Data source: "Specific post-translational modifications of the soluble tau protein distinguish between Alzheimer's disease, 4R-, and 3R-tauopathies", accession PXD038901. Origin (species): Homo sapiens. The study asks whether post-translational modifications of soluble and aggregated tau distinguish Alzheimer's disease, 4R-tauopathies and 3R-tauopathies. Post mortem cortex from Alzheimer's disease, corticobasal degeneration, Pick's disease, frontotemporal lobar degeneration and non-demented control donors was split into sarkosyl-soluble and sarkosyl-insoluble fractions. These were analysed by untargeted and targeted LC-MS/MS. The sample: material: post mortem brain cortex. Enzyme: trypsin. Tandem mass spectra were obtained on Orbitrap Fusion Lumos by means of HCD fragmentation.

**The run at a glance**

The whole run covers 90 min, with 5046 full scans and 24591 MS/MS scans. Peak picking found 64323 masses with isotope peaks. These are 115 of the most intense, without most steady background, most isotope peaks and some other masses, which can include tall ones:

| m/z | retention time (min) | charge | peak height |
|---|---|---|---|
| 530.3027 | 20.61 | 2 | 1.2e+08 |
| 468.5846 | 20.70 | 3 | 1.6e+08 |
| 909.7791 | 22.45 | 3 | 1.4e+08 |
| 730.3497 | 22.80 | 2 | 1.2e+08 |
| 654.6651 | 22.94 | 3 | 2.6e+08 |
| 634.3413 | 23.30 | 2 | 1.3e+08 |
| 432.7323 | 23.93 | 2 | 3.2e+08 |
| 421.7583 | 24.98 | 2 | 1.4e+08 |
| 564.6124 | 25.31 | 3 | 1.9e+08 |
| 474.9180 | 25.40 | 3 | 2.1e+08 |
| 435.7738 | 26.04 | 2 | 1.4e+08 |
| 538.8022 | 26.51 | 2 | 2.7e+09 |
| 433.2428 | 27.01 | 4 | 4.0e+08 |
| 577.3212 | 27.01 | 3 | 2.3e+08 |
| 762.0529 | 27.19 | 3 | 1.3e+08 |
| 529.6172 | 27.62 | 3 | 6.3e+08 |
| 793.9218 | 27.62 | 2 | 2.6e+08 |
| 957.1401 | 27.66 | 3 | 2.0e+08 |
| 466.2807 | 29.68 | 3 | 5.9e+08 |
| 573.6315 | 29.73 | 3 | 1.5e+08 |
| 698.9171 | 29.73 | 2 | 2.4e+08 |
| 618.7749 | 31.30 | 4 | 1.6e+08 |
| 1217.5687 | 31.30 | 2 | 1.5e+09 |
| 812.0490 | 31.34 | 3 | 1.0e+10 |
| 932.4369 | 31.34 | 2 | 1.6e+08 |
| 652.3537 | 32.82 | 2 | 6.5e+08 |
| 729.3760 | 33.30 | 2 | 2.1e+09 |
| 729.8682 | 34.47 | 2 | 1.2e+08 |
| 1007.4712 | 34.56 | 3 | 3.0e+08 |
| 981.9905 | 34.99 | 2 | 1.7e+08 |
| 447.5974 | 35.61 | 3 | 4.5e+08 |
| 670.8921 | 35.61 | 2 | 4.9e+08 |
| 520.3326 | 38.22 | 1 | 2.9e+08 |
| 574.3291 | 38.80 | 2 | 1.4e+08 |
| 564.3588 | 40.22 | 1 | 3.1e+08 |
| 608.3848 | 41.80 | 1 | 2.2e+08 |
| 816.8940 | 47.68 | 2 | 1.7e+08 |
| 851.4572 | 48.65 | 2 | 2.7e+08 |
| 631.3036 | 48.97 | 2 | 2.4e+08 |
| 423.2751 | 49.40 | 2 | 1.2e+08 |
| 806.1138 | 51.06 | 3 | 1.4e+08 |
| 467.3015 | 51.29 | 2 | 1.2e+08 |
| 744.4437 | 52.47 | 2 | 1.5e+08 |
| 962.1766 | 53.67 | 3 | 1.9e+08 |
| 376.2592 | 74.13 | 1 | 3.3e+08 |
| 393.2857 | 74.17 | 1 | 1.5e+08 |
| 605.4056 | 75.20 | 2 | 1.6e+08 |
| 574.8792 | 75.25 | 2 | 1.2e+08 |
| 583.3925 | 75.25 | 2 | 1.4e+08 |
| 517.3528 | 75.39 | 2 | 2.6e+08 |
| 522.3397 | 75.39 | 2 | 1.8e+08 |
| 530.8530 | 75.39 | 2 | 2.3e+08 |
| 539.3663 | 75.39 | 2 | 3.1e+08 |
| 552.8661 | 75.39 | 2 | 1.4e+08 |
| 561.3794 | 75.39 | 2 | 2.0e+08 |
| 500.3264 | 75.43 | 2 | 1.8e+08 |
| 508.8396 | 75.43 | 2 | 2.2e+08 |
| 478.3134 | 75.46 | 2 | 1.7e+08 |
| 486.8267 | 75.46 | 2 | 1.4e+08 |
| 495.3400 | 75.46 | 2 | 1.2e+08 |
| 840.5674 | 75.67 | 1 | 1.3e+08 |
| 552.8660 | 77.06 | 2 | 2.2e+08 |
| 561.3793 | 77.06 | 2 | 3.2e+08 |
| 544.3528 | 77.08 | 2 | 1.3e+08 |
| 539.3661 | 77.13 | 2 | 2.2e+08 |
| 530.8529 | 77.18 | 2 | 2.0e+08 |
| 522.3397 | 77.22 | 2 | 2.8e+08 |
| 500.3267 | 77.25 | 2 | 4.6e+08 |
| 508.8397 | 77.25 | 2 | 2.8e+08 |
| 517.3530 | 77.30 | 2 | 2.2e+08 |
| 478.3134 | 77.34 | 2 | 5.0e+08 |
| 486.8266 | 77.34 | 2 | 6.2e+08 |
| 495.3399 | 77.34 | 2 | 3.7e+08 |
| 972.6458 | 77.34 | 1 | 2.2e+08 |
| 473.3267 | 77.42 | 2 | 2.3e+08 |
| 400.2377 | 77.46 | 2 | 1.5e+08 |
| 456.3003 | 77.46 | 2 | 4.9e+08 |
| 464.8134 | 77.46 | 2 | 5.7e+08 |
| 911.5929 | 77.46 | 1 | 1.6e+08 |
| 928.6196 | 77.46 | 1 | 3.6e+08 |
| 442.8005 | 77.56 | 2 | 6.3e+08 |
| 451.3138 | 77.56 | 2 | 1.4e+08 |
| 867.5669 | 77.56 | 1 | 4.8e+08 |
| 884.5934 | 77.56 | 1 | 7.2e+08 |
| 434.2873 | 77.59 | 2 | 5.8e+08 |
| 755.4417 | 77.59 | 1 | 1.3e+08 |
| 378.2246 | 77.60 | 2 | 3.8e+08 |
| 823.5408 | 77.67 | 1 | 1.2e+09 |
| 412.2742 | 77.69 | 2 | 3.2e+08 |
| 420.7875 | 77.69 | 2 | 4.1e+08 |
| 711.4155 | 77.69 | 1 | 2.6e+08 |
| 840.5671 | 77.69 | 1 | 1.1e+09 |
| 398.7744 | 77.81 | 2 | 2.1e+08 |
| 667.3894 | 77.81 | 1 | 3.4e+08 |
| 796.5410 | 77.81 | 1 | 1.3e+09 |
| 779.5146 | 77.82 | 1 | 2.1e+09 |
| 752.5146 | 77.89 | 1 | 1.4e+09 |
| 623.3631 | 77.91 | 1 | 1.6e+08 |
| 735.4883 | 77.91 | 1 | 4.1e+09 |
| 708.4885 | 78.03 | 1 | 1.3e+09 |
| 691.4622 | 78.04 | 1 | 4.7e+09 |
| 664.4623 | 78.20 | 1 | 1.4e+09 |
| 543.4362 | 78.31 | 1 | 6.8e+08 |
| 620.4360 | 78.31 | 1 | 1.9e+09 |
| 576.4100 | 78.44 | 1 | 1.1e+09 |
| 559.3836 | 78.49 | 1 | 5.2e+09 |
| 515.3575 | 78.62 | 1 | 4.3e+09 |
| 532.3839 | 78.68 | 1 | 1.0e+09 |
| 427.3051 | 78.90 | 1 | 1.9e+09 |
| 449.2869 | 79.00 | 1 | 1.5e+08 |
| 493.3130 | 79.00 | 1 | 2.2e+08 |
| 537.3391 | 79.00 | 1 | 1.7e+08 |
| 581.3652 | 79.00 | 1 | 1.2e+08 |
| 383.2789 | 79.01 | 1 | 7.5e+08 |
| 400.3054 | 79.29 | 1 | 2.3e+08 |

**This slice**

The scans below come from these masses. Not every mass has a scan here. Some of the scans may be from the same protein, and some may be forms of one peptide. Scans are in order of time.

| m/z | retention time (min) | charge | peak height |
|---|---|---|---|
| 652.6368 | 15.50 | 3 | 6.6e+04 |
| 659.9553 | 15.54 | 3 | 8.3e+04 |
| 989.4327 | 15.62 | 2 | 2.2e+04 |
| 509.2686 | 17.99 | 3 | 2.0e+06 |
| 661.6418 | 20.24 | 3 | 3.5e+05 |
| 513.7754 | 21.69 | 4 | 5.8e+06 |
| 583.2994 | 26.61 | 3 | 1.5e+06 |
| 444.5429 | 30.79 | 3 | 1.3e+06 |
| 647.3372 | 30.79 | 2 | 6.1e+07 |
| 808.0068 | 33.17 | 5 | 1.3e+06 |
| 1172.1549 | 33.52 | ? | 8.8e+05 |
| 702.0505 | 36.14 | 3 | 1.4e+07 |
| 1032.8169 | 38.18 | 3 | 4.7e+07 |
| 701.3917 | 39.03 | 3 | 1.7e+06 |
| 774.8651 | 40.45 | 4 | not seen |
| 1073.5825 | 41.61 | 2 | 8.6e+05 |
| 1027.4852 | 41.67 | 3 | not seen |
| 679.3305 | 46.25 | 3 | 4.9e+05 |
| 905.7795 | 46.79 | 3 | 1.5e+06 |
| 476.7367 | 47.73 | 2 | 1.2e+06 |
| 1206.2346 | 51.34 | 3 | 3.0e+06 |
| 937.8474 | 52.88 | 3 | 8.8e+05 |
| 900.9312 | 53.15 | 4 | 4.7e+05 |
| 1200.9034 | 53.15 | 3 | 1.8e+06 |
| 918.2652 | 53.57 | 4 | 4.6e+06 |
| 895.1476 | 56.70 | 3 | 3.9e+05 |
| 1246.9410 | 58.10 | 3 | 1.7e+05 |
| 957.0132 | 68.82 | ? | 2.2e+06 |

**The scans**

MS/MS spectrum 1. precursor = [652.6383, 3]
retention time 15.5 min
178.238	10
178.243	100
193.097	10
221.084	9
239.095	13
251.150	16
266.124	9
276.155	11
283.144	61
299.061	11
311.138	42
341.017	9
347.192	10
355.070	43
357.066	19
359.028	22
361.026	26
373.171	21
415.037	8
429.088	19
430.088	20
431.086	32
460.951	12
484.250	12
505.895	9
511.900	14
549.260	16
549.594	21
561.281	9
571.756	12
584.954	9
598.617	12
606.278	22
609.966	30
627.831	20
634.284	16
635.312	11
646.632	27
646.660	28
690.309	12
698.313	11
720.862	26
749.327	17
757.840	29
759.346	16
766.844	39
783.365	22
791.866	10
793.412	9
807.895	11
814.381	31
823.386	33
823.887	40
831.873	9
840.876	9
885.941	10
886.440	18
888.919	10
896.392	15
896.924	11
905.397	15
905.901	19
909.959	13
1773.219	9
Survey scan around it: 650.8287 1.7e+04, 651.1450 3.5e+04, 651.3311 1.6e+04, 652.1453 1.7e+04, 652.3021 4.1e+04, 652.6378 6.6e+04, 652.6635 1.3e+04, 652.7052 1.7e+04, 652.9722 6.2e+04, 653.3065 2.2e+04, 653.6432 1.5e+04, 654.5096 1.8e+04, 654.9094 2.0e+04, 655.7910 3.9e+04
What it could be:
1) YFLHQSH[+15.9949]EEREHAEK [60%]
2) YFLHQSHEEREH[+15.9949]AEK [5%]
Same sequence; the site is what is uncertain.
Source protein: Ferritin heavy chain (FTH1, P02794), if the peptide is right
Annotated peaks for the leading candidate:
y2 276.155
a2 283.144
b2 311.138
y3 347.192
y4 484.250
y13+++ 549.260
y13+++ isotope 549.594
b4 561.281
y10++ 634.284
prec-H2O+++ 646.632
y11++ 698.313
y12-H2O++ 757.840
b6-NH3 759.346
y12++ 766.844
y13-H2O++ 814.381
y13++ 823.386
y13++ isotope 823.887
b13-H2O++ 831.873
b13++ 840.876
b14-H2O++ 896.392
y14++ 896.924
b14++ 905.397
b14++ isotope 905.901

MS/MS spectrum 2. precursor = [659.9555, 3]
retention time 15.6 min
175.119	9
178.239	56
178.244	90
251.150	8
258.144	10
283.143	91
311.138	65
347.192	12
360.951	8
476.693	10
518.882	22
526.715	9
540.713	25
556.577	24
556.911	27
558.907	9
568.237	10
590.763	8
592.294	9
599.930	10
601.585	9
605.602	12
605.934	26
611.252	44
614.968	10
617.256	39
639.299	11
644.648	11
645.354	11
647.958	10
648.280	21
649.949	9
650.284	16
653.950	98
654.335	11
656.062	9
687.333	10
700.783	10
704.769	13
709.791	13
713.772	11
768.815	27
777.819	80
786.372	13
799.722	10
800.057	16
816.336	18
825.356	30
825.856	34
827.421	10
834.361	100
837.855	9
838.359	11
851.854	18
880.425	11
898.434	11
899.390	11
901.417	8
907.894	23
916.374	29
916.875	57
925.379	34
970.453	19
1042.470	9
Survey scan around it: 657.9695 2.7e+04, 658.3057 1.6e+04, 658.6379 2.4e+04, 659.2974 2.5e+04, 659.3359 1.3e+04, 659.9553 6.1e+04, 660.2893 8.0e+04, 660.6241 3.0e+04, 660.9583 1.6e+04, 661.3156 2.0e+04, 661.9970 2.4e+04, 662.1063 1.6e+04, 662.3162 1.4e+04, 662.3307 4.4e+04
What it could be:
1) YFLHQSHEEREHAEK, carrying a calcium ion in place of two protons (+37.947 Da) at an undetermined site [90%]
Source protein: Ferritin heavy chain (FTH1, P02794)
Annotated peaks:
int. LH 251.150
y2-H2O 258.144
a2 283.143
b2 311.138
y3 347.192
y12+++ 518.882
b8++ 540.713
y13+++ 556.577
y13+++ isotope 556.911
y14+++ 605.602
y14+++ isotope 605.934
prec-H2O+++ 653.950
y11-NH3++ 700.783
y12-H2O++ 768.815
y12++ 777.819
b12++ 816.336
y13-H2O++ 825.356
y13-NH3++ 825.856
y13++ 834.361
b13++ 851.854
y7-H2O 880.425
y7 898.434
y14-NH3++ 899.390
y14++ 907.894
b14++ 916.374
b14++ isotope 916.875

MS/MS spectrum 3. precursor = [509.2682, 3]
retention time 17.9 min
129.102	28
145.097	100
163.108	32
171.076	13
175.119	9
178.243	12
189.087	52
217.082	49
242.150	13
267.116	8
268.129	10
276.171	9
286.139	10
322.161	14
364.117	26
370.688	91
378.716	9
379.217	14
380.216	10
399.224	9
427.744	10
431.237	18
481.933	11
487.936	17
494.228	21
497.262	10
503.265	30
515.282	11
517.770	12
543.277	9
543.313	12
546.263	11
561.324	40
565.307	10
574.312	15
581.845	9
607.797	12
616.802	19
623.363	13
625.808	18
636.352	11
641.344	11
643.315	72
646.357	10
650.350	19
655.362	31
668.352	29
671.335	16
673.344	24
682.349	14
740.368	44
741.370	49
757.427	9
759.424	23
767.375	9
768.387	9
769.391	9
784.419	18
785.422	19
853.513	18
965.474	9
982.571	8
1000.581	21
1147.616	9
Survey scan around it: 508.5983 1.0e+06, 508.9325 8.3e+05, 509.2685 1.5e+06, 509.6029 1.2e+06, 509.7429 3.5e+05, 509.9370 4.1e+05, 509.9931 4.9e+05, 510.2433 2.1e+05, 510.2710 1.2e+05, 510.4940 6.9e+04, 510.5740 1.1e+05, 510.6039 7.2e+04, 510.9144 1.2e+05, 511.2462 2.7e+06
What it could be: unassigned

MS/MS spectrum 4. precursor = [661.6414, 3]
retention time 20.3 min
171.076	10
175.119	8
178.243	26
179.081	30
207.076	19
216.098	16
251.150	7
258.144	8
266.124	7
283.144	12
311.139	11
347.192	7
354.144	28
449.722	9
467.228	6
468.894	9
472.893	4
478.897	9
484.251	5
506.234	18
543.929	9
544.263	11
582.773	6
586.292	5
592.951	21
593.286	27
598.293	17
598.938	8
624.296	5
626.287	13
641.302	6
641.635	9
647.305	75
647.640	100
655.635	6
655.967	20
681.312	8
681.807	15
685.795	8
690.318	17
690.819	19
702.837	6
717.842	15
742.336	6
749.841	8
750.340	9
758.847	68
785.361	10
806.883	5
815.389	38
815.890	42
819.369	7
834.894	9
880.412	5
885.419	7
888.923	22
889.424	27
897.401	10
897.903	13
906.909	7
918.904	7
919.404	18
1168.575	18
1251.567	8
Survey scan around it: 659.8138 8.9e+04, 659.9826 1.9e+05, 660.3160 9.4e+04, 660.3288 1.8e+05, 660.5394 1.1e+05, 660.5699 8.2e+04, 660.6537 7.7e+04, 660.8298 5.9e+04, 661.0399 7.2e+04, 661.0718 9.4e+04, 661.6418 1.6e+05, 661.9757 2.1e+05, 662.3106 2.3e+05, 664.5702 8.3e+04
What it could be:
1) [+43.0058]-YFLHQSHEEREHAEK [85%]
Source protein: Ferritin heavy chain (FTH1, P02794)
Annotated peaks:
a1 179.081
b1 207.076
y2-H2O 258.144
y3 347.192
b2 354.144
y7++ 449.722
b3 467.228
y4 484.251
y12+++ 506.234
y13+++ 543.929
y13+++ isotope 544.263
y9++ 582.773
y14+++ 592.951
y14+++ isotope 593.286
y10++ 626.287
prec-H2O+++ 655.635
prec-NH3+++ 655.967
y11-H2O++ 681.312
y11-NH3++ 681.807
y11++ 690.318
y11++ isotope 690.819
y12-H2O++ 749.841
b11++ 750.340
y12++ 758.847
y13-NH3++ 806.883
y13++ 815.389
y13++ isotope 815.890
y14++ 888.923
y14++ isotope 889.424
b14++ 918.904
y10 1251.567

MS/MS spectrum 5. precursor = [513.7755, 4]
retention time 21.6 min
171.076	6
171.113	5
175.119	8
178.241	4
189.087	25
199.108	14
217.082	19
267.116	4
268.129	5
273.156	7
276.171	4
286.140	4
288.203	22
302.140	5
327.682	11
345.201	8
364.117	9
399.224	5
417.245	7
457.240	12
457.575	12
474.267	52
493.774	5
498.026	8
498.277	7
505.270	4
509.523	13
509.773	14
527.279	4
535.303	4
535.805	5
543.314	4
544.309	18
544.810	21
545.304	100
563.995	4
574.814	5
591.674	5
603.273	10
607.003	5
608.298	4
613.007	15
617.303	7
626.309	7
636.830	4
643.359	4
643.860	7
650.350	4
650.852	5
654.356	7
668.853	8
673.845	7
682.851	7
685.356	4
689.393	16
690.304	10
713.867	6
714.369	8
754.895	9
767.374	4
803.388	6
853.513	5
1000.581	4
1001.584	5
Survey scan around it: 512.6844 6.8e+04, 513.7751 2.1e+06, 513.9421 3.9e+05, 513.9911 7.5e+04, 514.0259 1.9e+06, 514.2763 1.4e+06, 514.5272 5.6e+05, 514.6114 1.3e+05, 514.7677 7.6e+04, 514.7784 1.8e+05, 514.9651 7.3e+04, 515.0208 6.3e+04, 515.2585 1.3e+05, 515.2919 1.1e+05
What it could be: unidentified

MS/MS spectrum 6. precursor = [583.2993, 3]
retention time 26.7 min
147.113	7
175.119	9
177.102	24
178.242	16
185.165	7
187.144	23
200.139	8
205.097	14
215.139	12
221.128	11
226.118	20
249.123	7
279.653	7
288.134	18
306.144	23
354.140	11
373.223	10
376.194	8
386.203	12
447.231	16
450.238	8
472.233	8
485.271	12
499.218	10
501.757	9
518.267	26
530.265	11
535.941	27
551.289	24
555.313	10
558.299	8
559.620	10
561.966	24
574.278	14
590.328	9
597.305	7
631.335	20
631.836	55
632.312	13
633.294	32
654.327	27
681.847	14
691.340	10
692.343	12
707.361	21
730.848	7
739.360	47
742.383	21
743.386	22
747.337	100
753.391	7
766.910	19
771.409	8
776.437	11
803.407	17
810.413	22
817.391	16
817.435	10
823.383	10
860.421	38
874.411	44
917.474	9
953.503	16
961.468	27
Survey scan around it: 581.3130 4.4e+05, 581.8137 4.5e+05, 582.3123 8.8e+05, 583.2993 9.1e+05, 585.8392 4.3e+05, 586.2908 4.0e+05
What it could be:
1) AAKDVFNKGYGFGM[+15.9949]VK [99%]
Source protein: Non-selective voltage-gated ion channel VDAC3 (VDAC3, Q9Y277)
Annotated peaks:
y1 147.113
y3-NH3 376.194
b4 386.203
y4 450.238
b5 485.271
y9++ 501.757
y14+++ 535.941
y15+++ 559.620
prec-CH4SO+++ 561.966
y6-CH4SO 590.328
y5 597.305
y11++ 632.312
y6 654.327
y12++ 681.847
y13-CH4SO++ 707.361
y13-NH3++ 730.848
y13++ 739.360
y7-CH4SO 753.391
y14-CH4SO++ 771.409
y14++ 803.407
y8-CH4SO 810.413
y7 817.391
y8 874.411
Probable second peptide in the scan: GFTLNDAANSR/2 at m/z 583.28, with y1 175.119, b2 205.097, b3 306.144, y4 447.231, y5 518.267, y6 633.294, y7 747.337, y8 860.421, y9 961.468

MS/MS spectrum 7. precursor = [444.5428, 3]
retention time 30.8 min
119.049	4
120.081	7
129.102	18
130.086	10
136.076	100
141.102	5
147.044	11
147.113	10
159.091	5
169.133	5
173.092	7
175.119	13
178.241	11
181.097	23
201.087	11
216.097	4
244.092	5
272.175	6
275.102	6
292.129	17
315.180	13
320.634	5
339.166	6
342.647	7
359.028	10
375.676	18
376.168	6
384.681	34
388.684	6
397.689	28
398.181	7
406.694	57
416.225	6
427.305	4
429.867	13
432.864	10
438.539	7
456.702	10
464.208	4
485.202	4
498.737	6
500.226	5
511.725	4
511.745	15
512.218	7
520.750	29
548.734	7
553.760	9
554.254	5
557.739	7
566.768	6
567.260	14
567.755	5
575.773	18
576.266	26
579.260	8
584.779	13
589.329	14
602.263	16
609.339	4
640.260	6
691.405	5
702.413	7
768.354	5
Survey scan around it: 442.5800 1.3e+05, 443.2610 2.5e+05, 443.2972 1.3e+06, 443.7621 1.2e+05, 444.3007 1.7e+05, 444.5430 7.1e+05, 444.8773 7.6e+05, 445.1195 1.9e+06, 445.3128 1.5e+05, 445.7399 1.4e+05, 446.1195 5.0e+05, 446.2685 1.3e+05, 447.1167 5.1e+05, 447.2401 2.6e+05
What it could be:
1) YQLDPTASISAK and a calcium ion in place of two protons (+37.947 Da), position not fixed by the fragments [40%]
Source protein: Non-selective voltage-gated ion channel VDAC2 (VDAC2, P45880), if the peptide is right
Annotated peaks:
y1-H2O 129.102
y1-NH3 130.086
imm(Y) 136.076
y1 147.113
b2-NH3 275.102
b2 292.129
prec-H2O+++ 438.539
y9++ 464.208
y10-H2O++ 511.745
y10++ 520.750
y11-H2O++ 575.773
y11-NH3++ 576.266
y11++ 584.779

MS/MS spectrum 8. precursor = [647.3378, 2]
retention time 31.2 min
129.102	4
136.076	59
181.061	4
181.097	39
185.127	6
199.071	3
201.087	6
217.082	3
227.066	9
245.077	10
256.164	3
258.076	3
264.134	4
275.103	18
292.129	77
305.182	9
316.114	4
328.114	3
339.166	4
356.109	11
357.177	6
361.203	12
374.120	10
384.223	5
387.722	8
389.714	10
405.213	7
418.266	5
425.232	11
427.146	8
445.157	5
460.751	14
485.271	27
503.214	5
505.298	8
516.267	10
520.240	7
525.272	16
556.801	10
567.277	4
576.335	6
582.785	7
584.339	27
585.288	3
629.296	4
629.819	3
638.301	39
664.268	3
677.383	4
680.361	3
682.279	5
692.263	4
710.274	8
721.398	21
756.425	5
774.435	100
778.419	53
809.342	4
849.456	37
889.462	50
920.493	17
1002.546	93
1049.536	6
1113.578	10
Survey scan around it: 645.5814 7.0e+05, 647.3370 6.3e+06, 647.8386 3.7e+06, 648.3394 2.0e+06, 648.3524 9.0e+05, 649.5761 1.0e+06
What it could be:
1) YQLDPTASISAK [99%]
Source protein: Non-selective voltage-gated ion channel VDAC2 (VDAC2, P45880)
Annotated peaks:
y1-H2O 129.102
imm(Y) 136.076
a2 264.134
b2-NH3 275.103
b2 292.129
y3 305.182
int. QLD 357.177
y8++ 387.722
b3 405.213
y4 418.266
b4-NH3 503.214
y5 505.298
b4 520.240
y11-H2O++ 556.801
y6 576.335
y7 677.383
y8-H2O 756.425
y8 774.435
y9 889.462
y10 1002.546
y11-NH3 1113.578

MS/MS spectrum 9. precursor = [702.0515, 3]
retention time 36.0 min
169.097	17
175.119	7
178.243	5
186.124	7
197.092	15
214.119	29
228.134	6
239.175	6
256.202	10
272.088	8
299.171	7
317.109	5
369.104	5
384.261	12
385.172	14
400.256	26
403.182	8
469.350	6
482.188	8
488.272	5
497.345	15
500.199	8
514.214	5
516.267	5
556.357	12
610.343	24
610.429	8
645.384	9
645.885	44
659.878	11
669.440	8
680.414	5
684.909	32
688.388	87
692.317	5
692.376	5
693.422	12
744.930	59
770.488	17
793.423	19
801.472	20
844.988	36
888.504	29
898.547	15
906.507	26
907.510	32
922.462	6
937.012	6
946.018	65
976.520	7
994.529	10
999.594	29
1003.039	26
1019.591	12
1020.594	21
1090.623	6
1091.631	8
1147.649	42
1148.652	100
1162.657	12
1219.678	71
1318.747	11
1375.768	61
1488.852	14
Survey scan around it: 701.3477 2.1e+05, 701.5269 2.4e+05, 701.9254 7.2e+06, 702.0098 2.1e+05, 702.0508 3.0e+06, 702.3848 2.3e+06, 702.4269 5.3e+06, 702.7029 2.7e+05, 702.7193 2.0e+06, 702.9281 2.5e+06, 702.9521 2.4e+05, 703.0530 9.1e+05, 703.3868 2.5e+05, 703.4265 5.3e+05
What it could be:
1) VNN[+0.9840]SSLIGVGYTQTLRPGVK [99%]
Source protein: Non-selective voltage-gated ion channel VDAC2 (VDAC2, P45880)
Annotated peaks:
a2 186.124
b2-NH3 197.092
b2 214.119
int. NN[+0.9840]S 317.109
y4 400.256
int. N[+0.9840]SSL 403.182
y5 556.357
y11++ 610.343
y12++ 659.878
y6 669.440
y13++ 688.388
y14++ 744.930
y7 770.488
y15++ 801.472
y16++ 844.988
y17++ 888.504
y8 898.547
y18-H2O++ 937.012
y18++ 946.018
y19-NH3++ 994.529
y9 999.594
y19++ 1003.039
y10 1162.657
y11 1219.678
y12 1318.747
y13 1375.768
y14 1488.852

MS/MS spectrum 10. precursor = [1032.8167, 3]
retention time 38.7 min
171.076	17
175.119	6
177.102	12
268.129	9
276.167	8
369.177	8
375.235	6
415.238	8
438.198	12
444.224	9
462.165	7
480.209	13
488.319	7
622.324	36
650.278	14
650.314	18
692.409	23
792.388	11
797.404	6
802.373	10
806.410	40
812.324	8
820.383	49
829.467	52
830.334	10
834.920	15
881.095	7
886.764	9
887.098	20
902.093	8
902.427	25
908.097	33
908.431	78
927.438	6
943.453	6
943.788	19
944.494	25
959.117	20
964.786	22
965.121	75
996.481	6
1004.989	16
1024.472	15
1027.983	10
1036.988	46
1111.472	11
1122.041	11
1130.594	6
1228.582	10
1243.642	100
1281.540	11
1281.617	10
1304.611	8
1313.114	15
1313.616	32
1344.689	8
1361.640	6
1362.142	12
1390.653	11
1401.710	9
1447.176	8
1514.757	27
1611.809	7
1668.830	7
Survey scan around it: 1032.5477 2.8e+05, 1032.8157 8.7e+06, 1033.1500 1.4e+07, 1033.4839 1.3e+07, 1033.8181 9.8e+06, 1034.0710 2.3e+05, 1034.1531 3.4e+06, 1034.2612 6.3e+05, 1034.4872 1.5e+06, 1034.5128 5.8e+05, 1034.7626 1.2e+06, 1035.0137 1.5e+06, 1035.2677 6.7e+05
What it could be:
1) GFP[+15.9949]GPP[+15.9949]GPDGLP[+15.9949]GSM[+15.9949]GPP[+15.9949]GTP[+15.9949]SVDHGFLVTR [65%]
Source protein: Collagen alpha-1(IV) chain (COL4A1, P02462), if the peptide is right
Annotated peaks:
int. P[+15.9949]G 171.076
y1 175.119
a2 177.102
int. P[+15.9949]GP 268.129
y2 276.167
int. PP[+15.9949]GT 369.177
y3 375.235
y7++ 415.238
int. P[+15.9949]GPP[+15.9949]G 438.198
int. P[+15.9949]GSM[+15.9949]G 462.165
int. PP[+15.9949]GPD 480.209
y4 488.319
y11++ 622.324
y6 692.409
y15-H2O++ 797.404
y15++ 806.410
y7 829.467
y16++ 834.920
y17++ 908.431
y8 944.494
y29+++ 964.786
a11 996.481
y20-CH4SO++ 1004.989
b11 1024.472
y20-H2O++ 1027.983
y20++ 1036.988
y22++ 1122.041
y10 1130.594
y11 1243.642
y26-NH3++ 1304.611
y26++ 1313.114
y26++ isotope 1313.616
y12 1344.689
y27++ 1361.640
y27++ isotope 1362.142
y13 1401.710
y14 1514.757
y15 1611.809
y16 1668.830

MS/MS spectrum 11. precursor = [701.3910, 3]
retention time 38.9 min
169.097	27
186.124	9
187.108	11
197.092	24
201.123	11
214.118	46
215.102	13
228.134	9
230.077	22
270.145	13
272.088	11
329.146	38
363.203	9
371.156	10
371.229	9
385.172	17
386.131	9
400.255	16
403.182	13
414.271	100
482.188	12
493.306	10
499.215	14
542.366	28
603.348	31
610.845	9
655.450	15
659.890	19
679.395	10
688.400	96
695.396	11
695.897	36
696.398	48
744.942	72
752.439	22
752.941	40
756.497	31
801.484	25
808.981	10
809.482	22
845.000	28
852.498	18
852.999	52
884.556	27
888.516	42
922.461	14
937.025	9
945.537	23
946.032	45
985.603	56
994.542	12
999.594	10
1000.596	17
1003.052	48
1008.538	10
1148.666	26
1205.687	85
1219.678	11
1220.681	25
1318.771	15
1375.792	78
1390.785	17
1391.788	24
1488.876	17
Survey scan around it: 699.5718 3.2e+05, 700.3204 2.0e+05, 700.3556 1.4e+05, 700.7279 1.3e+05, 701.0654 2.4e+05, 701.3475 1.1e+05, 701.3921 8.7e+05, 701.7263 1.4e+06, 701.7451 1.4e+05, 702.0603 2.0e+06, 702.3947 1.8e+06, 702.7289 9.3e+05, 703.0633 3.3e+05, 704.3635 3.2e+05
What it could be:
1) VNNASLIGLGYTQ[+0.9840]TLRPGVK [85%]
Source protein: Non-selective voltage-gated ion channel VDAC3 (VDAC3, Q9Y277)
Annotated peaks:
a2 186.124
b2-NH3 197.092
b2 214.118
y4 400.255
y11++ 610.845
prec-H2O+++ 695.396
y13++ 695.897
y13++ isotope 696.398
y14++ 752.439
y14++ isotope 752.941
y15++ 808.981
y16++ 852.498
y9 1000.596
y11 1220.681
y13 1390.785
y13 isotope 1391.788

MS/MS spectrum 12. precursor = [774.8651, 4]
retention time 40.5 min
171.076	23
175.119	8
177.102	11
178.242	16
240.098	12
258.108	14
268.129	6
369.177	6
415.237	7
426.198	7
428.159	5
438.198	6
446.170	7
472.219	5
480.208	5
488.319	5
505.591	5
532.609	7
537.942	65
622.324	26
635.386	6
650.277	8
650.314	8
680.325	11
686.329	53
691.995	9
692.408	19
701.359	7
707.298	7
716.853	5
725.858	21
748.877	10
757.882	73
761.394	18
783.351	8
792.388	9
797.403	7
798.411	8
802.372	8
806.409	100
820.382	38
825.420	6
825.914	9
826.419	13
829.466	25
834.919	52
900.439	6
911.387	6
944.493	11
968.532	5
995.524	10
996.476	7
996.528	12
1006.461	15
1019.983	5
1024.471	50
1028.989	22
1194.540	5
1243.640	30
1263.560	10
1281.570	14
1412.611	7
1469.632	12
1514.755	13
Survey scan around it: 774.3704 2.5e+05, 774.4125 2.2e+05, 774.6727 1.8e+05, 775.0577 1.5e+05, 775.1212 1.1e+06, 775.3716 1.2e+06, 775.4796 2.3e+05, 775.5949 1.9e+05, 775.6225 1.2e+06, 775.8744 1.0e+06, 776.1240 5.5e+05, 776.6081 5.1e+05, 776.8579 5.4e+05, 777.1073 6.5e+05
What it could be:
1) GFP[+15.9949]GPP[+15.9949]GPDGLP[+15.9949]GSM[+15.9949]GPP[+15.9949]GTP[+15.9949]SVDHGFLVTR [35%]
Source protein: Collagen alpha-1(IV) chain (COL4A1, P02462), if the peptide is right
Annotated peaks:
int. P[+15.9949]G 171.076
y1 175.119
a2 177.102
int. P[+15.9949]GS-H2O 240.098
int. P[+15.9949]GS 258.108
int. P[+15.9949]GP 268.129
int. PP[+15.9949]GT 369.177
y7++ 415.237
int. P[+15.9949]GPP[+15.9949]G 438.198
b5 472.219
int. PP[+15.9949]GPD 480.208
y4 488.319
y14+++ 505.591
y15+++ 537.942
y11++ 622.324
y5 635.386
y6 692.408
y13++ 701.359
y14-H2O++ 748.877
y14++ 757.882
y15-H2O++ 797.403
y15++ 806.409
y16-H2O++ 825.914
y16-H2O++ isotope 826.419
y7 829.466
y16++ 834.919
b10 911.387
y8 944.493
a11 996.476
b11-H2O 1006.461
b11 1024.471
b13 1194.540
y11 1243.640
b14-H2O 1263.560
b14 1281.570
y14 1514.755

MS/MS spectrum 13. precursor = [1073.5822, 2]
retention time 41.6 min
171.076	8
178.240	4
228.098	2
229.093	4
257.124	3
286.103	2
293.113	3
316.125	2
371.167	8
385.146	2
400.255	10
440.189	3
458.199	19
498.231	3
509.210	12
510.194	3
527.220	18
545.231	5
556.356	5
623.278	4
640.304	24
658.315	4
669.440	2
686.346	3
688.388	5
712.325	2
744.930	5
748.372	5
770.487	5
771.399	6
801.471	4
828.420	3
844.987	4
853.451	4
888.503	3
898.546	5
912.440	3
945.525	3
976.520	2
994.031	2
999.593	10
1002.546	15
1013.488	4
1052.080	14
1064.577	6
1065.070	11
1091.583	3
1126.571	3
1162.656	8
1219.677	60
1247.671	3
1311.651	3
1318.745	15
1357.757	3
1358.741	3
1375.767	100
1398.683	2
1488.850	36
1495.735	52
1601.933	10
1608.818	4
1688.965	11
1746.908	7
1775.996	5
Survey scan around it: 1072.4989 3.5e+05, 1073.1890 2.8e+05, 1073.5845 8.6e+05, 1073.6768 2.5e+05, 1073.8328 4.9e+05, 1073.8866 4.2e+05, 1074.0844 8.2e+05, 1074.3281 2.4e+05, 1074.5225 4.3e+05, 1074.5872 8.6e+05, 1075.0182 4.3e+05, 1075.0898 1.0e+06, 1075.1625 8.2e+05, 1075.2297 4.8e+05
Relative to scan 9, the neutral mass is about 42.02 Da heavier. The peaks in common include scan 9's y12, y13, y13++, y14, y14++, y15++, y16++ and y17++.
What it could be:
1) [+43.0058]-VNNSSLIGVGYTQTLRPGVK [85%]
Source protein: Non-selective voltage-gated ion channel VDAC2 (VDAC2, P45880)
Annotated peaks:
int. NN 229.093
b2 257.124
int. NNS 316.125
b3 371.167
y4 400.255
b4-H2O 440.189
b4 458.199
b5-H2O 527.220
b5 545.231
y5 556.356
b6-H2O 640.304
b6 658.315
y6 669.440
y13++ 688.388
y14++ 744.930
y7 770.487
b7 771.399
y15++ 801.471
b8 828.420
y16++ 844.987
y17++ 888.503
y8 898.546
y18++ 945.525
y19-NH3++ 994.031
y9 999.593
y19++ 1002.546
prec-H2O++ 1064.577
prec-NH3++ 1065.070
y10 1162.656
y11 1219.677
y12 1318.745
y13-H2O 1357.757
y13-NH3 1358.741
y13 1375.767
y14 1488.850
y15 1601.933
y16 1688.965
b16 1746.908
y17 1775.996

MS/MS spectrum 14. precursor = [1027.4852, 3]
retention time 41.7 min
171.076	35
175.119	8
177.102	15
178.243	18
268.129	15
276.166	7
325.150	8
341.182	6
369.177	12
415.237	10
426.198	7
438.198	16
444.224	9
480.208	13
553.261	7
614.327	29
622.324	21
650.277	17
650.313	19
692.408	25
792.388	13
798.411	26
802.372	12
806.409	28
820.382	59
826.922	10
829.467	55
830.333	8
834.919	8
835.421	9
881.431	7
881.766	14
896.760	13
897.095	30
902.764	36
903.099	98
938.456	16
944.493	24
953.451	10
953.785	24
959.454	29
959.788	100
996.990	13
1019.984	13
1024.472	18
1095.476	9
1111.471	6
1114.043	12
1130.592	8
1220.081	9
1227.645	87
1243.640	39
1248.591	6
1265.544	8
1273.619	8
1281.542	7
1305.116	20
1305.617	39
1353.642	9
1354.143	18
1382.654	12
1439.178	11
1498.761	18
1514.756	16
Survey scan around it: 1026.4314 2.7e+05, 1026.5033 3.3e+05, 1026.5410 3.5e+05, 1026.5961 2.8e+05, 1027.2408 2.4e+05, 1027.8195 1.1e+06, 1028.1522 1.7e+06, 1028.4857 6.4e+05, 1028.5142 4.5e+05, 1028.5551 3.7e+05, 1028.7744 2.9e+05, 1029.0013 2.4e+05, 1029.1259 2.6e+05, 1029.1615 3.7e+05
What it could be:
1) GFP[+15.9949]GPP[+15.9949]GPDGLP[+15.9949]GSM[+15.9949]GPP[+15.9949]GTPSVDHGFLVTR [35%]
2) GFP[+15.9949]GPP[+15.9949]GPDGLP[+15.9949]GSMGP[+15.9949]P[+15.9949]GTPSVDHGFLVTR [15%]
3) GFP[+15.9949]GPP[+15.9949]GPDGLP[+15.9949]GSMGPP[+15.9949]GTP[+15.9949]SVDHGFLVTR [15%]
Same sequence; the site is what is uncertain.
Source protein: Collagen alpha-1(IV) chain (COL4A1, P02462), if the peptide is right
Annotated peaks for the leading candidate:
y1 175.119
a2 177.102
int. P[+15.9949]GP 268.129
y2 276.166
int. GPP[+15.9949]G 325.150
int. GLP[+15.9949]G 341.182
int. PP[+15.9949]GT 369.177
y7++ 415.237
int. P[+15.9949]GPP[+15.9949]G 438.198
int. PP[+15.9949]GPD 480.208
int. P[+15.9949]GPDGL 553.261
y11++ 614.327
y6 692.408
y15++ 798.411
y16++ 826.922
y7 829.467
y8 944.493
y29+++ 959.454
y20-H2O++ 1019.984
b11 1024.472
y22++ 1114.043
y10 1130.592
y24++ 1220.081
y11 1227.645
y25++ 1248.591
y26++ 1305.116
y26++ isotope 1305.617
y27++ 1353.642
y27++ isotope 1354.143
y14 1498.761

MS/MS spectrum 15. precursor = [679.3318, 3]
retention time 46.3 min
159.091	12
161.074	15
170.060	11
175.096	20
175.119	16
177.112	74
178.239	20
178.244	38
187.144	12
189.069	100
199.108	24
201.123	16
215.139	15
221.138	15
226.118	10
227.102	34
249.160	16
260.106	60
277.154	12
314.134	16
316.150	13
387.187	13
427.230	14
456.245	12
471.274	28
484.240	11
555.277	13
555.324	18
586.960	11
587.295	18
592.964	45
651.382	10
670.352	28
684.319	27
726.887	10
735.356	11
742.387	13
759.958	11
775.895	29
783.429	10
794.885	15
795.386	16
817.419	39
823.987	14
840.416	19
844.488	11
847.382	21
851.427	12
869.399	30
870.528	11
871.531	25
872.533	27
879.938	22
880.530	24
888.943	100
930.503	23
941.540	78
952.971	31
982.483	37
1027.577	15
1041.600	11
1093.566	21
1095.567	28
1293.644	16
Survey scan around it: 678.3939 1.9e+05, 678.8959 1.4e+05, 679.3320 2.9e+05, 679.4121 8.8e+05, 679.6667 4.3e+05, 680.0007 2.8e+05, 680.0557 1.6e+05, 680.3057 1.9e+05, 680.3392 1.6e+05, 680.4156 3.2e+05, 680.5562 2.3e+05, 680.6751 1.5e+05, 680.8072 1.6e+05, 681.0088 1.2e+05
What it could be:
1) MGAPESGLAEYLFDKHTLG [99%]
Source protein: Ferritin heavy chain (FTH1, P02794)
Annotated peaks:
a2 161.074
b2 189.069
int. GAP 226.118
b3 260.106
int. PES 314.134
int. ESGL 387.187
y4 427.230
int. PESGL 484.240
int. PESGLA 555.277
y5 555.324
y16+++ 592.964
y6 670.352
y14++ 775.895
y7 817.419
y15++ 840.416
y16-H2O++ 879.938
y16++ 888.943
y8 930.503
y18++ 952.971
y9 1093.566
y11 1293.644

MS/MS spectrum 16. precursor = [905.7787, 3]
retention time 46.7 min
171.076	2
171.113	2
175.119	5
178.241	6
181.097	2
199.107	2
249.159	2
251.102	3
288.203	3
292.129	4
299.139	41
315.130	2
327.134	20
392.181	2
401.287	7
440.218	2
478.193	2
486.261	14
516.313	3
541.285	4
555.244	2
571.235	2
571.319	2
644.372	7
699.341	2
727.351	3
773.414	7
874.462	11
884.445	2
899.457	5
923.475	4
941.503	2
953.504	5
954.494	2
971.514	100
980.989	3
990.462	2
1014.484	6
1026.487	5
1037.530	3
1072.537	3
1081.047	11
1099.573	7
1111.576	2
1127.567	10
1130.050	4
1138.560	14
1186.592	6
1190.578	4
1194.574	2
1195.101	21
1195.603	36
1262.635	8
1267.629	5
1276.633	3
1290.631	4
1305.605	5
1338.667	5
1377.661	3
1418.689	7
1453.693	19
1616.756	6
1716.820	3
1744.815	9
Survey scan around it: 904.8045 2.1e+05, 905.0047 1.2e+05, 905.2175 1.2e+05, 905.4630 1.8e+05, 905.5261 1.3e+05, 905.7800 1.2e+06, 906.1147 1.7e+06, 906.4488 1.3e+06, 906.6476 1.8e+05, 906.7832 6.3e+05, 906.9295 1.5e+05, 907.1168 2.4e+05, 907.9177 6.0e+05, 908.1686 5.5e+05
What it could be:
1) YYLDSLDRIGAADYQPTEQDILR [99%]
Source protein: Guanine nucleotide-binding protein G(o) subunit alpha (GNAO1, P09471)
Annotated peaks:
int. IG 171.113
y1 175.119
int. PT-H2O 181.097
int. PT 199.107
y2 288.203
int. YQ 292.129
a2 299.139
int. GAAD 315.130
b2 327.134
int. YLD 392.181
y3 401.287
b3 440.218
int. ADYQ 478.193
y8++ 486.261
y4 516.313
y9-H2O++ 541.285
b4 555.244
int. PTEQD 571.235
y5 644.372
b13++ 727.351
y6 773.414
y7 874.462
y16++ 923.475
y8-H2O 953.504
y8-NH3 954.494
y8 971.514
y17++ 980.989
b8 1026.487
y18++ 1037.530
y19-NH3++ 1072.537
y19++ 1081.047
y9 1099.573
y20-NH3++ 1130.050
y20++ 1138.560
y21-NH3++ 1186.592
y21++ 1195.101
y21++ isotope 1195.603
y10 1262.635
b11 1267.629
y22++ 1276.633
b12 1338.667
y11 1377.661
b13 1453.693
b14 1616.756
a15 1716.820
b15 1744.815

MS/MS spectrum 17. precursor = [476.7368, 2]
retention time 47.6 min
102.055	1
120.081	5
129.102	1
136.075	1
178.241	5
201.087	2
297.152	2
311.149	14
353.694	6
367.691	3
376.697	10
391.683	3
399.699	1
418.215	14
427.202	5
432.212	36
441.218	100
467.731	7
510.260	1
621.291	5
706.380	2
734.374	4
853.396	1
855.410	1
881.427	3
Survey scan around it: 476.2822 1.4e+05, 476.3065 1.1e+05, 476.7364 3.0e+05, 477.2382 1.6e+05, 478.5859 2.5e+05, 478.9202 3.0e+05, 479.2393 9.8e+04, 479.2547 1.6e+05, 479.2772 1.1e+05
What it could be:
1) VGLALELEA with a calcium ion in place of two protons (+37.947 Da) (unlocalised) [40%]
Source protein: Non-selective voltage-gated ion channel VDAC2 (VDAC2, P45880), if the peptide is right
Annotated peaks:
imm(E) 102.055
a2 129.102
y2-H2O 201.087
prec-H2O++ 467.731
b6 621.291
a7 706.380
b7 734.374
y8 853.396

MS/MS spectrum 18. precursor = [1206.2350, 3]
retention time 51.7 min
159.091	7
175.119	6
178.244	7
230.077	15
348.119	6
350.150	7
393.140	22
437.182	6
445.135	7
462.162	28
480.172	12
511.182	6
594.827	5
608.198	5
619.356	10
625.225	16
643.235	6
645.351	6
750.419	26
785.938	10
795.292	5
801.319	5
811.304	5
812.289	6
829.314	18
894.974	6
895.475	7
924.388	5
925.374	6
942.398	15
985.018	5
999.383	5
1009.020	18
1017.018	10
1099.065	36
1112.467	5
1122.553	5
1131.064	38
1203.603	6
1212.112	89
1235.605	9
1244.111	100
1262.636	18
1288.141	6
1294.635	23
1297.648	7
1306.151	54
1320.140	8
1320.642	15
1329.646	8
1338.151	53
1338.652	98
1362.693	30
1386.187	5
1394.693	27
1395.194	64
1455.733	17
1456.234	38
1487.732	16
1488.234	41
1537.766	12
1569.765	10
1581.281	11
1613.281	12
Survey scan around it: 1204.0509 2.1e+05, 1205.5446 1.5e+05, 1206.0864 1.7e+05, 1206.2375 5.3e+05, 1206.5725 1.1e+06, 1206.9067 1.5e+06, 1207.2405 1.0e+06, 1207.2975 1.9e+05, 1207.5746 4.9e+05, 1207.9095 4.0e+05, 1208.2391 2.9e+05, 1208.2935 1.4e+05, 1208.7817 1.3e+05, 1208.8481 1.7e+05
What it could be:
1) NDYSYWLSTPEPM[+15.9949]PMSMAPITGENIRPFISR [75%]
2) NDYSYWLSTPEPMPM[+15.9949]SMAPITGENIRPFISR [20%]
Same sequence; the site is what is uncertain.
Source protein: Collagen alpha-1(IV) chain (COL4A1, P02462)
Annotated peaks for the leading candidate:
imm(W) 159.091
y1 175.119
b2 230.077
int. YW 350.150
b3 393.140
int. SYW 437.182
b4-H2O 462.162
b4 480.172
y10++ 594.827
y5 619.356
b5-H2O 625.225
b5 643.235
y11++ 645.351
y13++ 750.419
y14++ 785.938
a6 801.319
b6-H2O 811.304
b6-NH3 812.289
b6 829.314
y16++ 894.974
y16++ isotope 895.475
b7-H2O 924.388
b7-NH3 925.374
b7 942.398
y18++ 1009.020
y20-CH4SO++ 1099.065
b9-H2O 1112.467
y20-NH3++ 1122.553
y20++ 1131.064
y22-CH4SO++ 1212.112
y22-NH3++ 1235.605
y22++ 1244.111
y23-CH4SO++ 1262.636
y23++ 1294.635
y24-CH4SO++ 1306.151
y24-NH3++ 1329.646
y24++ 1338.151
y24++ isotope 1338.652
y25-CH4SO++ 1362.693
y25-NH3++ 1386.187
y25++ 1394.693
y25++ isotope 1395.194
y26-CH4SO++ 1455.733
y26-CH4SO++ isotope 1456.234
y26++ 1487.732
y26++ isotope 1488.234

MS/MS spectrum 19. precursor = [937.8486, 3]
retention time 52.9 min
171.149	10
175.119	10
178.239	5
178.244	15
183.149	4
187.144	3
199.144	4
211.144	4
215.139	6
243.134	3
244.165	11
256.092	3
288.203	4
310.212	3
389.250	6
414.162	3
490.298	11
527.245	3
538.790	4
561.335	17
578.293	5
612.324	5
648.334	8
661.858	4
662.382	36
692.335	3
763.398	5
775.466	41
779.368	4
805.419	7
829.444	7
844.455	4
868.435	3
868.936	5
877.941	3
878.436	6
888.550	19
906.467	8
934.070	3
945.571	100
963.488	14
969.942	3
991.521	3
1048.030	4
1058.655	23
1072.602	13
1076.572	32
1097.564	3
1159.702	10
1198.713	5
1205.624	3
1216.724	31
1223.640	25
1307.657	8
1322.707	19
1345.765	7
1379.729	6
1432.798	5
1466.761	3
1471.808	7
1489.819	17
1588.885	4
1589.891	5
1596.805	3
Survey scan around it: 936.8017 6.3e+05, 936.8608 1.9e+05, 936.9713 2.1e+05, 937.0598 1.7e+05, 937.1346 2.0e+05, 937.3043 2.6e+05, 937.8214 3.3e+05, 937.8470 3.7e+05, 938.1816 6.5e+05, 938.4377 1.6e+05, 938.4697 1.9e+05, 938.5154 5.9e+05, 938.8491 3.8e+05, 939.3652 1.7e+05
What it could be:
1) KSAAGYNLTGLFVGSEGTLGLITATTLR [99%]
Source protein: Probable D-lactate dehydrogenase, mitochondrial (LDHD, Q86WU2)
Annotated peaks:
y1 175.119
int. LT-CO 187.144
int. LT 215.139
y2 288.203
y3 389.250
y4 490.298
b11++ 538.790
y5 561.335
b6 578.293
b12++ 612.324
b13++ 661.858
y6 662.382
b7 692.335
y7 775.466
b8 805.419
b18-H2O++ 868.435
b18-H2O++ isotope 868.936
y8 888.550
b9 906.467
y9 945.571
b10 963.488
y10 1058.655
b11 1076.572
y11 1159.702
y12-H2O 1198.713
b12-H2O 1205.624
y12 1216.724
b12 1223.640
b13 1322.707
y13 1345.765
b14 1379.729
y14 1432.798
b15 1466.761
y15-H2O 1471.808
y15 1489.819
y16 1588.885
y16 isotope 1589.891

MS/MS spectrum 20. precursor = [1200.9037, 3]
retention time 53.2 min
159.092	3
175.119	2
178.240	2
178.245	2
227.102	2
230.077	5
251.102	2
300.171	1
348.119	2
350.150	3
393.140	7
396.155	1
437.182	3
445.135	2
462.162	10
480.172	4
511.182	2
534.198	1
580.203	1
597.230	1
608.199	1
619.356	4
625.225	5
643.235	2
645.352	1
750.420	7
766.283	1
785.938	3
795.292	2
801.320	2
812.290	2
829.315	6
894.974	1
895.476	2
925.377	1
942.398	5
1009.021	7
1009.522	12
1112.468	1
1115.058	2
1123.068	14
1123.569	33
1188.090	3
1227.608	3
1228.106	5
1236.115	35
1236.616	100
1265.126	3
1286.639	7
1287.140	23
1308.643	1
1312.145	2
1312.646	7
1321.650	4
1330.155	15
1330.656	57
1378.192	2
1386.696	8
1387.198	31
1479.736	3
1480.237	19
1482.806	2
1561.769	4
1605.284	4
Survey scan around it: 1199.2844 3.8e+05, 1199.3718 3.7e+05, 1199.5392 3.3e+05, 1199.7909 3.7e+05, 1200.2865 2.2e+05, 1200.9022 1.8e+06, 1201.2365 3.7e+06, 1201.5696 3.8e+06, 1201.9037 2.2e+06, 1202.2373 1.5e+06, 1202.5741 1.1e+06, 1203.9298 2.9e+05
What it could be:
1) NDYSYWLSTPEPMPMSMAPITGENIRPFISR [99%]
Source protein: Collagen alpha-1(IV) chain (COL4A1, P02462)
Annotated peaks:
imm(W) 159.092
y1 175.119
b2 230.077
b3 393.140
int. SYW 437.182
b4-H2O 462.162
b4 480.172
y5 619.356
b5-H2O 625.225
b5 643.235
y11++ 645.352
y13++ 750.420
y14++ 785.938
a6 801.320
b6-NH3 812.290
b6 829.315
y16++ 894.974
y16++ isotope 895.476
b7-NH3 925.377
b7 942.398
y18++ 1009.021
y18++ isotope 1009.522
b9-H2O 1112.468
y20++ 1123.068
y20++ isotope 1123.569
y22-NH3++ 1227.608
y22-NH3++ isotope 1228.106
y22++ 1236.115
y22++ isotope 1236.616
y23++ 1286.639
y24-NH3++ 1321.650
y24++ 1330.155
y25-NH3++ 1378.192
y25++ 1386.696
y26++ 1479.736
y13-NH3 1482.806

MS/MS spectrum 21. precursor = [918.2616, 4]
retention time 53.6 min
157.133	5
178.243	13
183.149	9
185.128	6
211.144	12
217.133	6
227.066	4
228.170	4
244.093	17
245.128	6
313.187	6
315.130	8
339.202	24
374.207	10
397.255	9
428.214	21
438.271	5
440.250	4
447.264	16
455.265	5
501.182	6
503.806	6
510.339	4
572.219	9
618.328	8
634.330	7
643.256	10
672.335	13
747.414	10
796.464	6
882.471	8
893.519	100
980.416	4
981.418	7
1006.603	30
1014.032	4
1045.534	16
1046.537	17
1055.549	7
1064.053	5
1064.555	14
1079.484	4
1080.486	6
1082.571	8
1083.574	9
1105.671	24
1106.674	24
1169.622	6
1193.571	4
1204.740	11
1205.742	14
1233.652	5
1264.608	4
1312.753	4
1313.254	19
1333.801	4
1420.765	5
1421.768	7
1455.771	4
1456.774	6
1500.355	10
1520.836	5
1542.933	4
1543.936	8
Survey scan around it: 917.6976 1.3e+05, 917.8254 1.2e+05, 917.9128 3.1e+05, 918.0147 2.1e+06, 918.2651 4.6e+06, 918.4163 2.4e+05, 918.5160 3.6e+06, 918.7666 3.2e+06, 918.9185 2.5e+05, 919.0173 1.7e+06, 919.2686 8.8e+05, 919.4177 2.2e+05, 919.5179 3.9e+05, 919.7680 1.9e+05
What it could be:
1) LAQDPFPLYPGEVLEKDITPLQVVLPNTALHLK with an M+1 precursor [85%]
Source protein: Major vault protein (MVP, Q14764)
Annotated peaks:
a2 157.133
int. PL-CO 183.149
b2 185.128
int. PL 211.144
int. PF-CO 217.133
int. QD 244.093
int. PF 245.128
b3 313.187
int. AQD 315.130
int. PLQ 339.202
int. PLY 374.207
y3 397.255
b4 428.214
int. PLQV 438.271
int. TPLQ 440.250
y8++ 447.264
int. PFPL 455.265
y9++ 503.806
y4 510.339
int. PFPLY 618.328
int. PNTALH 634.330
b6 672.335
y7 796.464
b8 882.471
y8 893.519
y9 1006.603
b9 1045.534
b9 isotope 1046.537
b19-NH3++ 1055.549
b19++ 1064.053
b19++ isotope 1064.555
y10 1105.671
y10 isotope 1106.674
y11 1204.740
y11 isotope 1205.742
y24++ 1312.753
y24++ isotope 1313.254
y14 1542.933
y14 isotope 1543.936

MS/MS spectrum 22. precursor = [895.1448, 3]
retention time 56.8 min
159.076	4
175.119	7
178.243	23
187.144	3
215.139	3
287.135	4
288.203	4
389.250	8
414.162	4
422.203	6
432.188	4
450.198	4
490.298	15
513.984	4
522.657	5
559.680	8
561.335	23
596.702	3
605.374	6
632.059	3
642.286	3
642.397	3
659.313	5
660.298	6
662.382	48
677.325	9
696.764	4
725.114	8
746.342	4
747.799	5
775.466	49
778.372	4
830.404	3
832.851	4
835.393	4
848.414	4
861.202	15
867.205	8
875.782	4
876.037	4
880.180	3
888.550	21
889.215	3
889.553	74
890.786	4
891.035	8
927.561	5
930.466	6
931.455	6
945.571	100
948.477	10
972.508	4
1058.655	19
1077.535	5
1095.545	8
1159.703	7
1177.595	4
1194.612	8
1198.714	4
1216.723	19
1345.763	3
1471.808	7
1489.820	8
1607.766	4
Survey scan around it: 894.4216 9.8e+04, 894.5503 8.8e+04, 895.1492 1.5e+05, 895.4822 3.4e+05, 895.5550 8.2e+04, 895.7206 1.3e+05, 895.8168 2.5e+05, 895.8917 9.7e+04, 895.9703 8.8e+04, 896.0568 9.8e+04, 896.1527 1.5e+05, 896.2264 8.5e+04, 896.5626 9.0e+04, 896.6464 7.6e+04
Compared with scan 19, this peptide measures about 128.11 Da lighter. The peaks in common include that scan's y7, y8, y9, y10, y11, y12, y13 and y15. Shifted by that mass: that scan's b9 to 778.372 (b8 here), b10 to 835.393 (b9 here), b11 to 948.477 (b10 here), b12 to 1095.545 (b11 here), b13 to 1194.612 (b12 here).
What it could be:
1) SAAGYNLTGLFVGSEGTLGLITATTLR [99%]
Source protein: Probable D-lactate dehydrogenase, mitochondrial (LDHD, Q86WU2)
Annotated peaks:
b2 159.076
y1 175.119
int. LT-CO 187.144
int. LT 215.139
b4 287.135
y2 288.203
y3 389.250
a5 422.203
b5-H2O 432.188
b5 450.198
y4 490.298
y5 561.335
b7-H2O 659.313
b7-NH3 660.298
y6 662.382
b7 677.325
y7 775.466
b8 778.372
b9 835.393
y8 888.550
y9-H2O 927.561
b10-H2O 930.466
b10-NH3 931.455
y9 945.571
b10 948.477
y10 1058.655
b11-H2O 1077.535
b11 1095.545
y11 1159.703
b12-NH3 1177.595
b12 1194.612
y12-H2O 1198.714
y12 1216.723
y13 1345.763
y15-H2O 1471.808
y15 1489.820
b17-H2O 1607.766

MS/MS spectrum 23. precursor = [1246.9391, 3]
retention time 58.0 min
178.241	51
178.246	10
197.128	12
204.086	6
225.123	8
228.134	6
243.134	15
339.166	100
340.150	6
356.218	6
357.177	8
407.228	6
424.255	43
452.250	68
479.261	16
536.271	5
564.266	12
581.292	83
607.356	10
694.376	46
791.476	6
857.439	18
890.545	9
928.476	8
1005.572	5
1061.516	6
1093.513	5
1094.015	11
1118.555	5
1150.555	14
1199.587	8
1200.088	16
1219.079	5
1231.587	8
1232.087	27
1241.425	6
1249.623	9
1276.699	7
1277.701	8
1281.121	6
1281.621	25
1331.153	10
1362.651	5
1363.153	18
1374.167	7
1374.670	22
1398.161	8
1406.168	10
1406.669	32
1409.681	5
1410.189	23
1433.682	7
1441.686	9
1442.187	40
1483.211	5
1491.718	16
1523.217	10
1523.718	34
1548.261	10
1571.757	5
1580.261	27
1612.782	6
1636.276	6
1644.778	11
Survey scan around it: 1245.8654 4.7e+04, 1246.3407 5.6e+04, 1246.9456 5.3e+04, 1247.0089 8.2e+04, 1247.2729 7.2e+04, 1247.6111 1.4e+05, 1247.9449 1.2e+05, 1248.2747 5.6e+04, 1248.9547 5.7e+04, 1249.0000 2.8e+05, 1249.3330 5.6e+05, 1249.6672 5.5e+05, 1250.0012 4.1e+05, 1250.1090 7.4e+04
What it could be:
1) [-17.0265]-QINLELYASYVYLSM[+15.9949]SYYFDRDDVALKNFAK [99%]
Source protein: Ferritin heavy chain (FTH1, P02794)
Annotated peaks:
a2 197.128
b2 225.123
int. IN 228.134
int. LE 243.134
b3 339.166
int. LEL 356.218
int. NLE 357.177
a4 424.255
b4 452.250
y4 479.261
b5-NH3 564.266
b5 581.292
y5 607.356
b6 694.376
y7 791.476
b7 857.439
y8 890.545
b8 928.476
y9 1005.572
y18-CH4SO++ 1061.516
y18++ 1093.513
y18++ isotope 1094.015
y20-CH4SO++ 1199.587
y20-CH4SO++ isotope 1200.088
y20++ 1231.587
y11 1276.699
y11 isotope 1277.701
y21++ 1281.121
y22++ 1362.651
y23-CH4SO++ 1374.167
y23-CH4SO++ isotope 1374.670
y23++ 1406.168
y24-CH4SO++ 1409.681
y24++ 1441.686
y25++ 1523.217

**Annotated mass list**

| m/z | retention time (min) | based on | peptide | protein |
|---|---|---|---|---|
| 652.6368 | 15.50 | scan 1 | YFLHQSH[+15.9949]EEREHAEK (uncertain) | FTH1, if the peptide is right |
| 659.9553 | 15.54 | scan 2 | YFLHQSHEEREHAEK + a calcium ion in place of two protons (+37.947 Da) (site open) | FTH1 |
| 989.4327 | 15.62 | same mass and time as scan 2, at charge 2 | YFLHQSHEEREHAEK plus a calcium ion in place of two protons (+37.947 Da), site not determined | FTH1 |
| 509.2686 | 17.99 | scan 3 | no label | - |
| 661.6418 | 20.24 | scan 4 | [+43.0058]-YFLHQSHEEREHAEK | FTH1 |
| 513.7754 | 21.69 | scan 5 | no label | - |
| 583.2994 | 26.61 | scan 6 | AAKDVFNKGYGFGM[+15.9949]VK | VDAC3 |
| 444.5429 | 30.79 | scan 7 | YQLDPTASISAK with a calcium ion in place of two protons (+37.947 Da); the site is not settled (only a guess) | VDAC2, if the peptide is right |
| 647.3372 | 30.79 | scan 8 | YQLDPTASISAK | VDAC2 |
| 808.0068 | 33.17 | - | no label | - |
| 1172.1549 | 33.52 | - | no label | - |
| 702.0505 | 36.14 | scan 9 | VNN[+0.9840]SSLIGVGYTQTLRPGVK | VDAC2 |
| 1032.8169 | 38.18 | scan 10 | GFP[+15.9949]GPP[+15.9949]GPDGLP[+15.9949]GSM[+15.9949]GPP[+15.9949]GTP[+15.9949]SVDHGFLVTR (uncertain) | COL4A1, if the peptide is right |
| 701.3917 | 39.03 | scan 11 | VNNASLIGLGYTQ[+0.9840]TLRPGVK | VDAC3 |
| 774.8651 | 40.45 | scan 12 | GFP[+15.9949]GPP[+15.9949]GPDGLP[+15.9949]GSM[+15.9949]GPP[+15.9949]GTP[+15.9949]SVDHGFLVTR (only a guess) | COL4A1, if the peptide is right |
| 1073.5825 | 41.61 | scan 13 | [+43.0058]-VNNSSLIGVGYTQTLRPGVK | VDAC2 |
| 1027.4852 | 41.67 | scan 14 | GFP[+15.9949]GPP[+15.9949]GPDGLP[+15.9949]GSM[+15.9949]GPP[+15.9949]GTPSVDHGFLVTR (only a guess) | COL4A1, if the peptide is right |
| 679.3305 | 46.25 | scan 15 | MGAPESGLAEYLFDKHTLG | FTH1 |
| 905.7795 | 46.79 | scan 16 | YYLDSLDRIGAADYQPTEQDILR | GNAO1 |
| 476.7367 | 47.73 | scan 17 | VGLALELEA plus a calcium ion in place of two protons (+37.947 Da), site not determined (only a guess) | VDAC2, if the peptide is right |
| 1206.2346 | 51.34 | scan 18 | NDYSYWLSTPEPM[+15.9949]PMSMAPITGENIRPFISR (site uncertain) | COL4A1 |
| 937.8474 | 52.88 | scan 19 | KSAAGYNLTGLFVGSEGTLGLITATTLR | LDHD |
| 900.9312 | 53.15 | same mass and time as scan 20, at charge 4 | NDYSYWLSTPEPMPMSMAPITGENIRPFISR | COL4A1 |
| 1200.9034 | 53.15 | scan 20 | NDYSYWLSTPEPMPMSMAPITGENIRPFISR | COL4A1 |
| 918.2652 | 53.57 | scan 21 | LAQDPFPLYPGEVLEKDITPLQVVLPNTALHLK with an M+1 precursor | MVP |
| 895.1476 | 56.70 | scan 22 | SAAGYNLTGLFVGSEGTLGLITATTLR | LDHD |
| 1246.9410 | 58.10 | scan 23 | [-17.0265]-QINLELYASYVYLSM[+15.9949]SYYFDRDDVALKNFAK | FTH1 |
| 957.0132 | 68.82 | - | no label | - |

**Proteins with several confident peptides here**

- Scans 2, 4, 15 and 23: 3 peptides of Ferritin heavy chain (FTH1, P02794). These scans cover residues 24-69 and 159-177 of its 183 residues. Scan 1 may belong here too.
- Scans 6 and 11: 2 peptides of Non-selective voltage-gated ion channel VDAC3 (VDAC3, Q9Y277). These scans cover residues 13-28 and 237-256 of its 283 residues.
- Scans 8, 9 and 13: 2 peptides of Non-selective voltage-gated ion channel VDAC2 (VDAC2, P45880). These scans cover residues 236-267 of its 294 residues. Scans 7 and 17 may belong here too.
- Scans 19 and 22: 2 peptides of Probable D-lactate dehydrogenase, mitochondrial (LDHD, Q86WU2). These scans cover residues 234-261 of its 507 residues.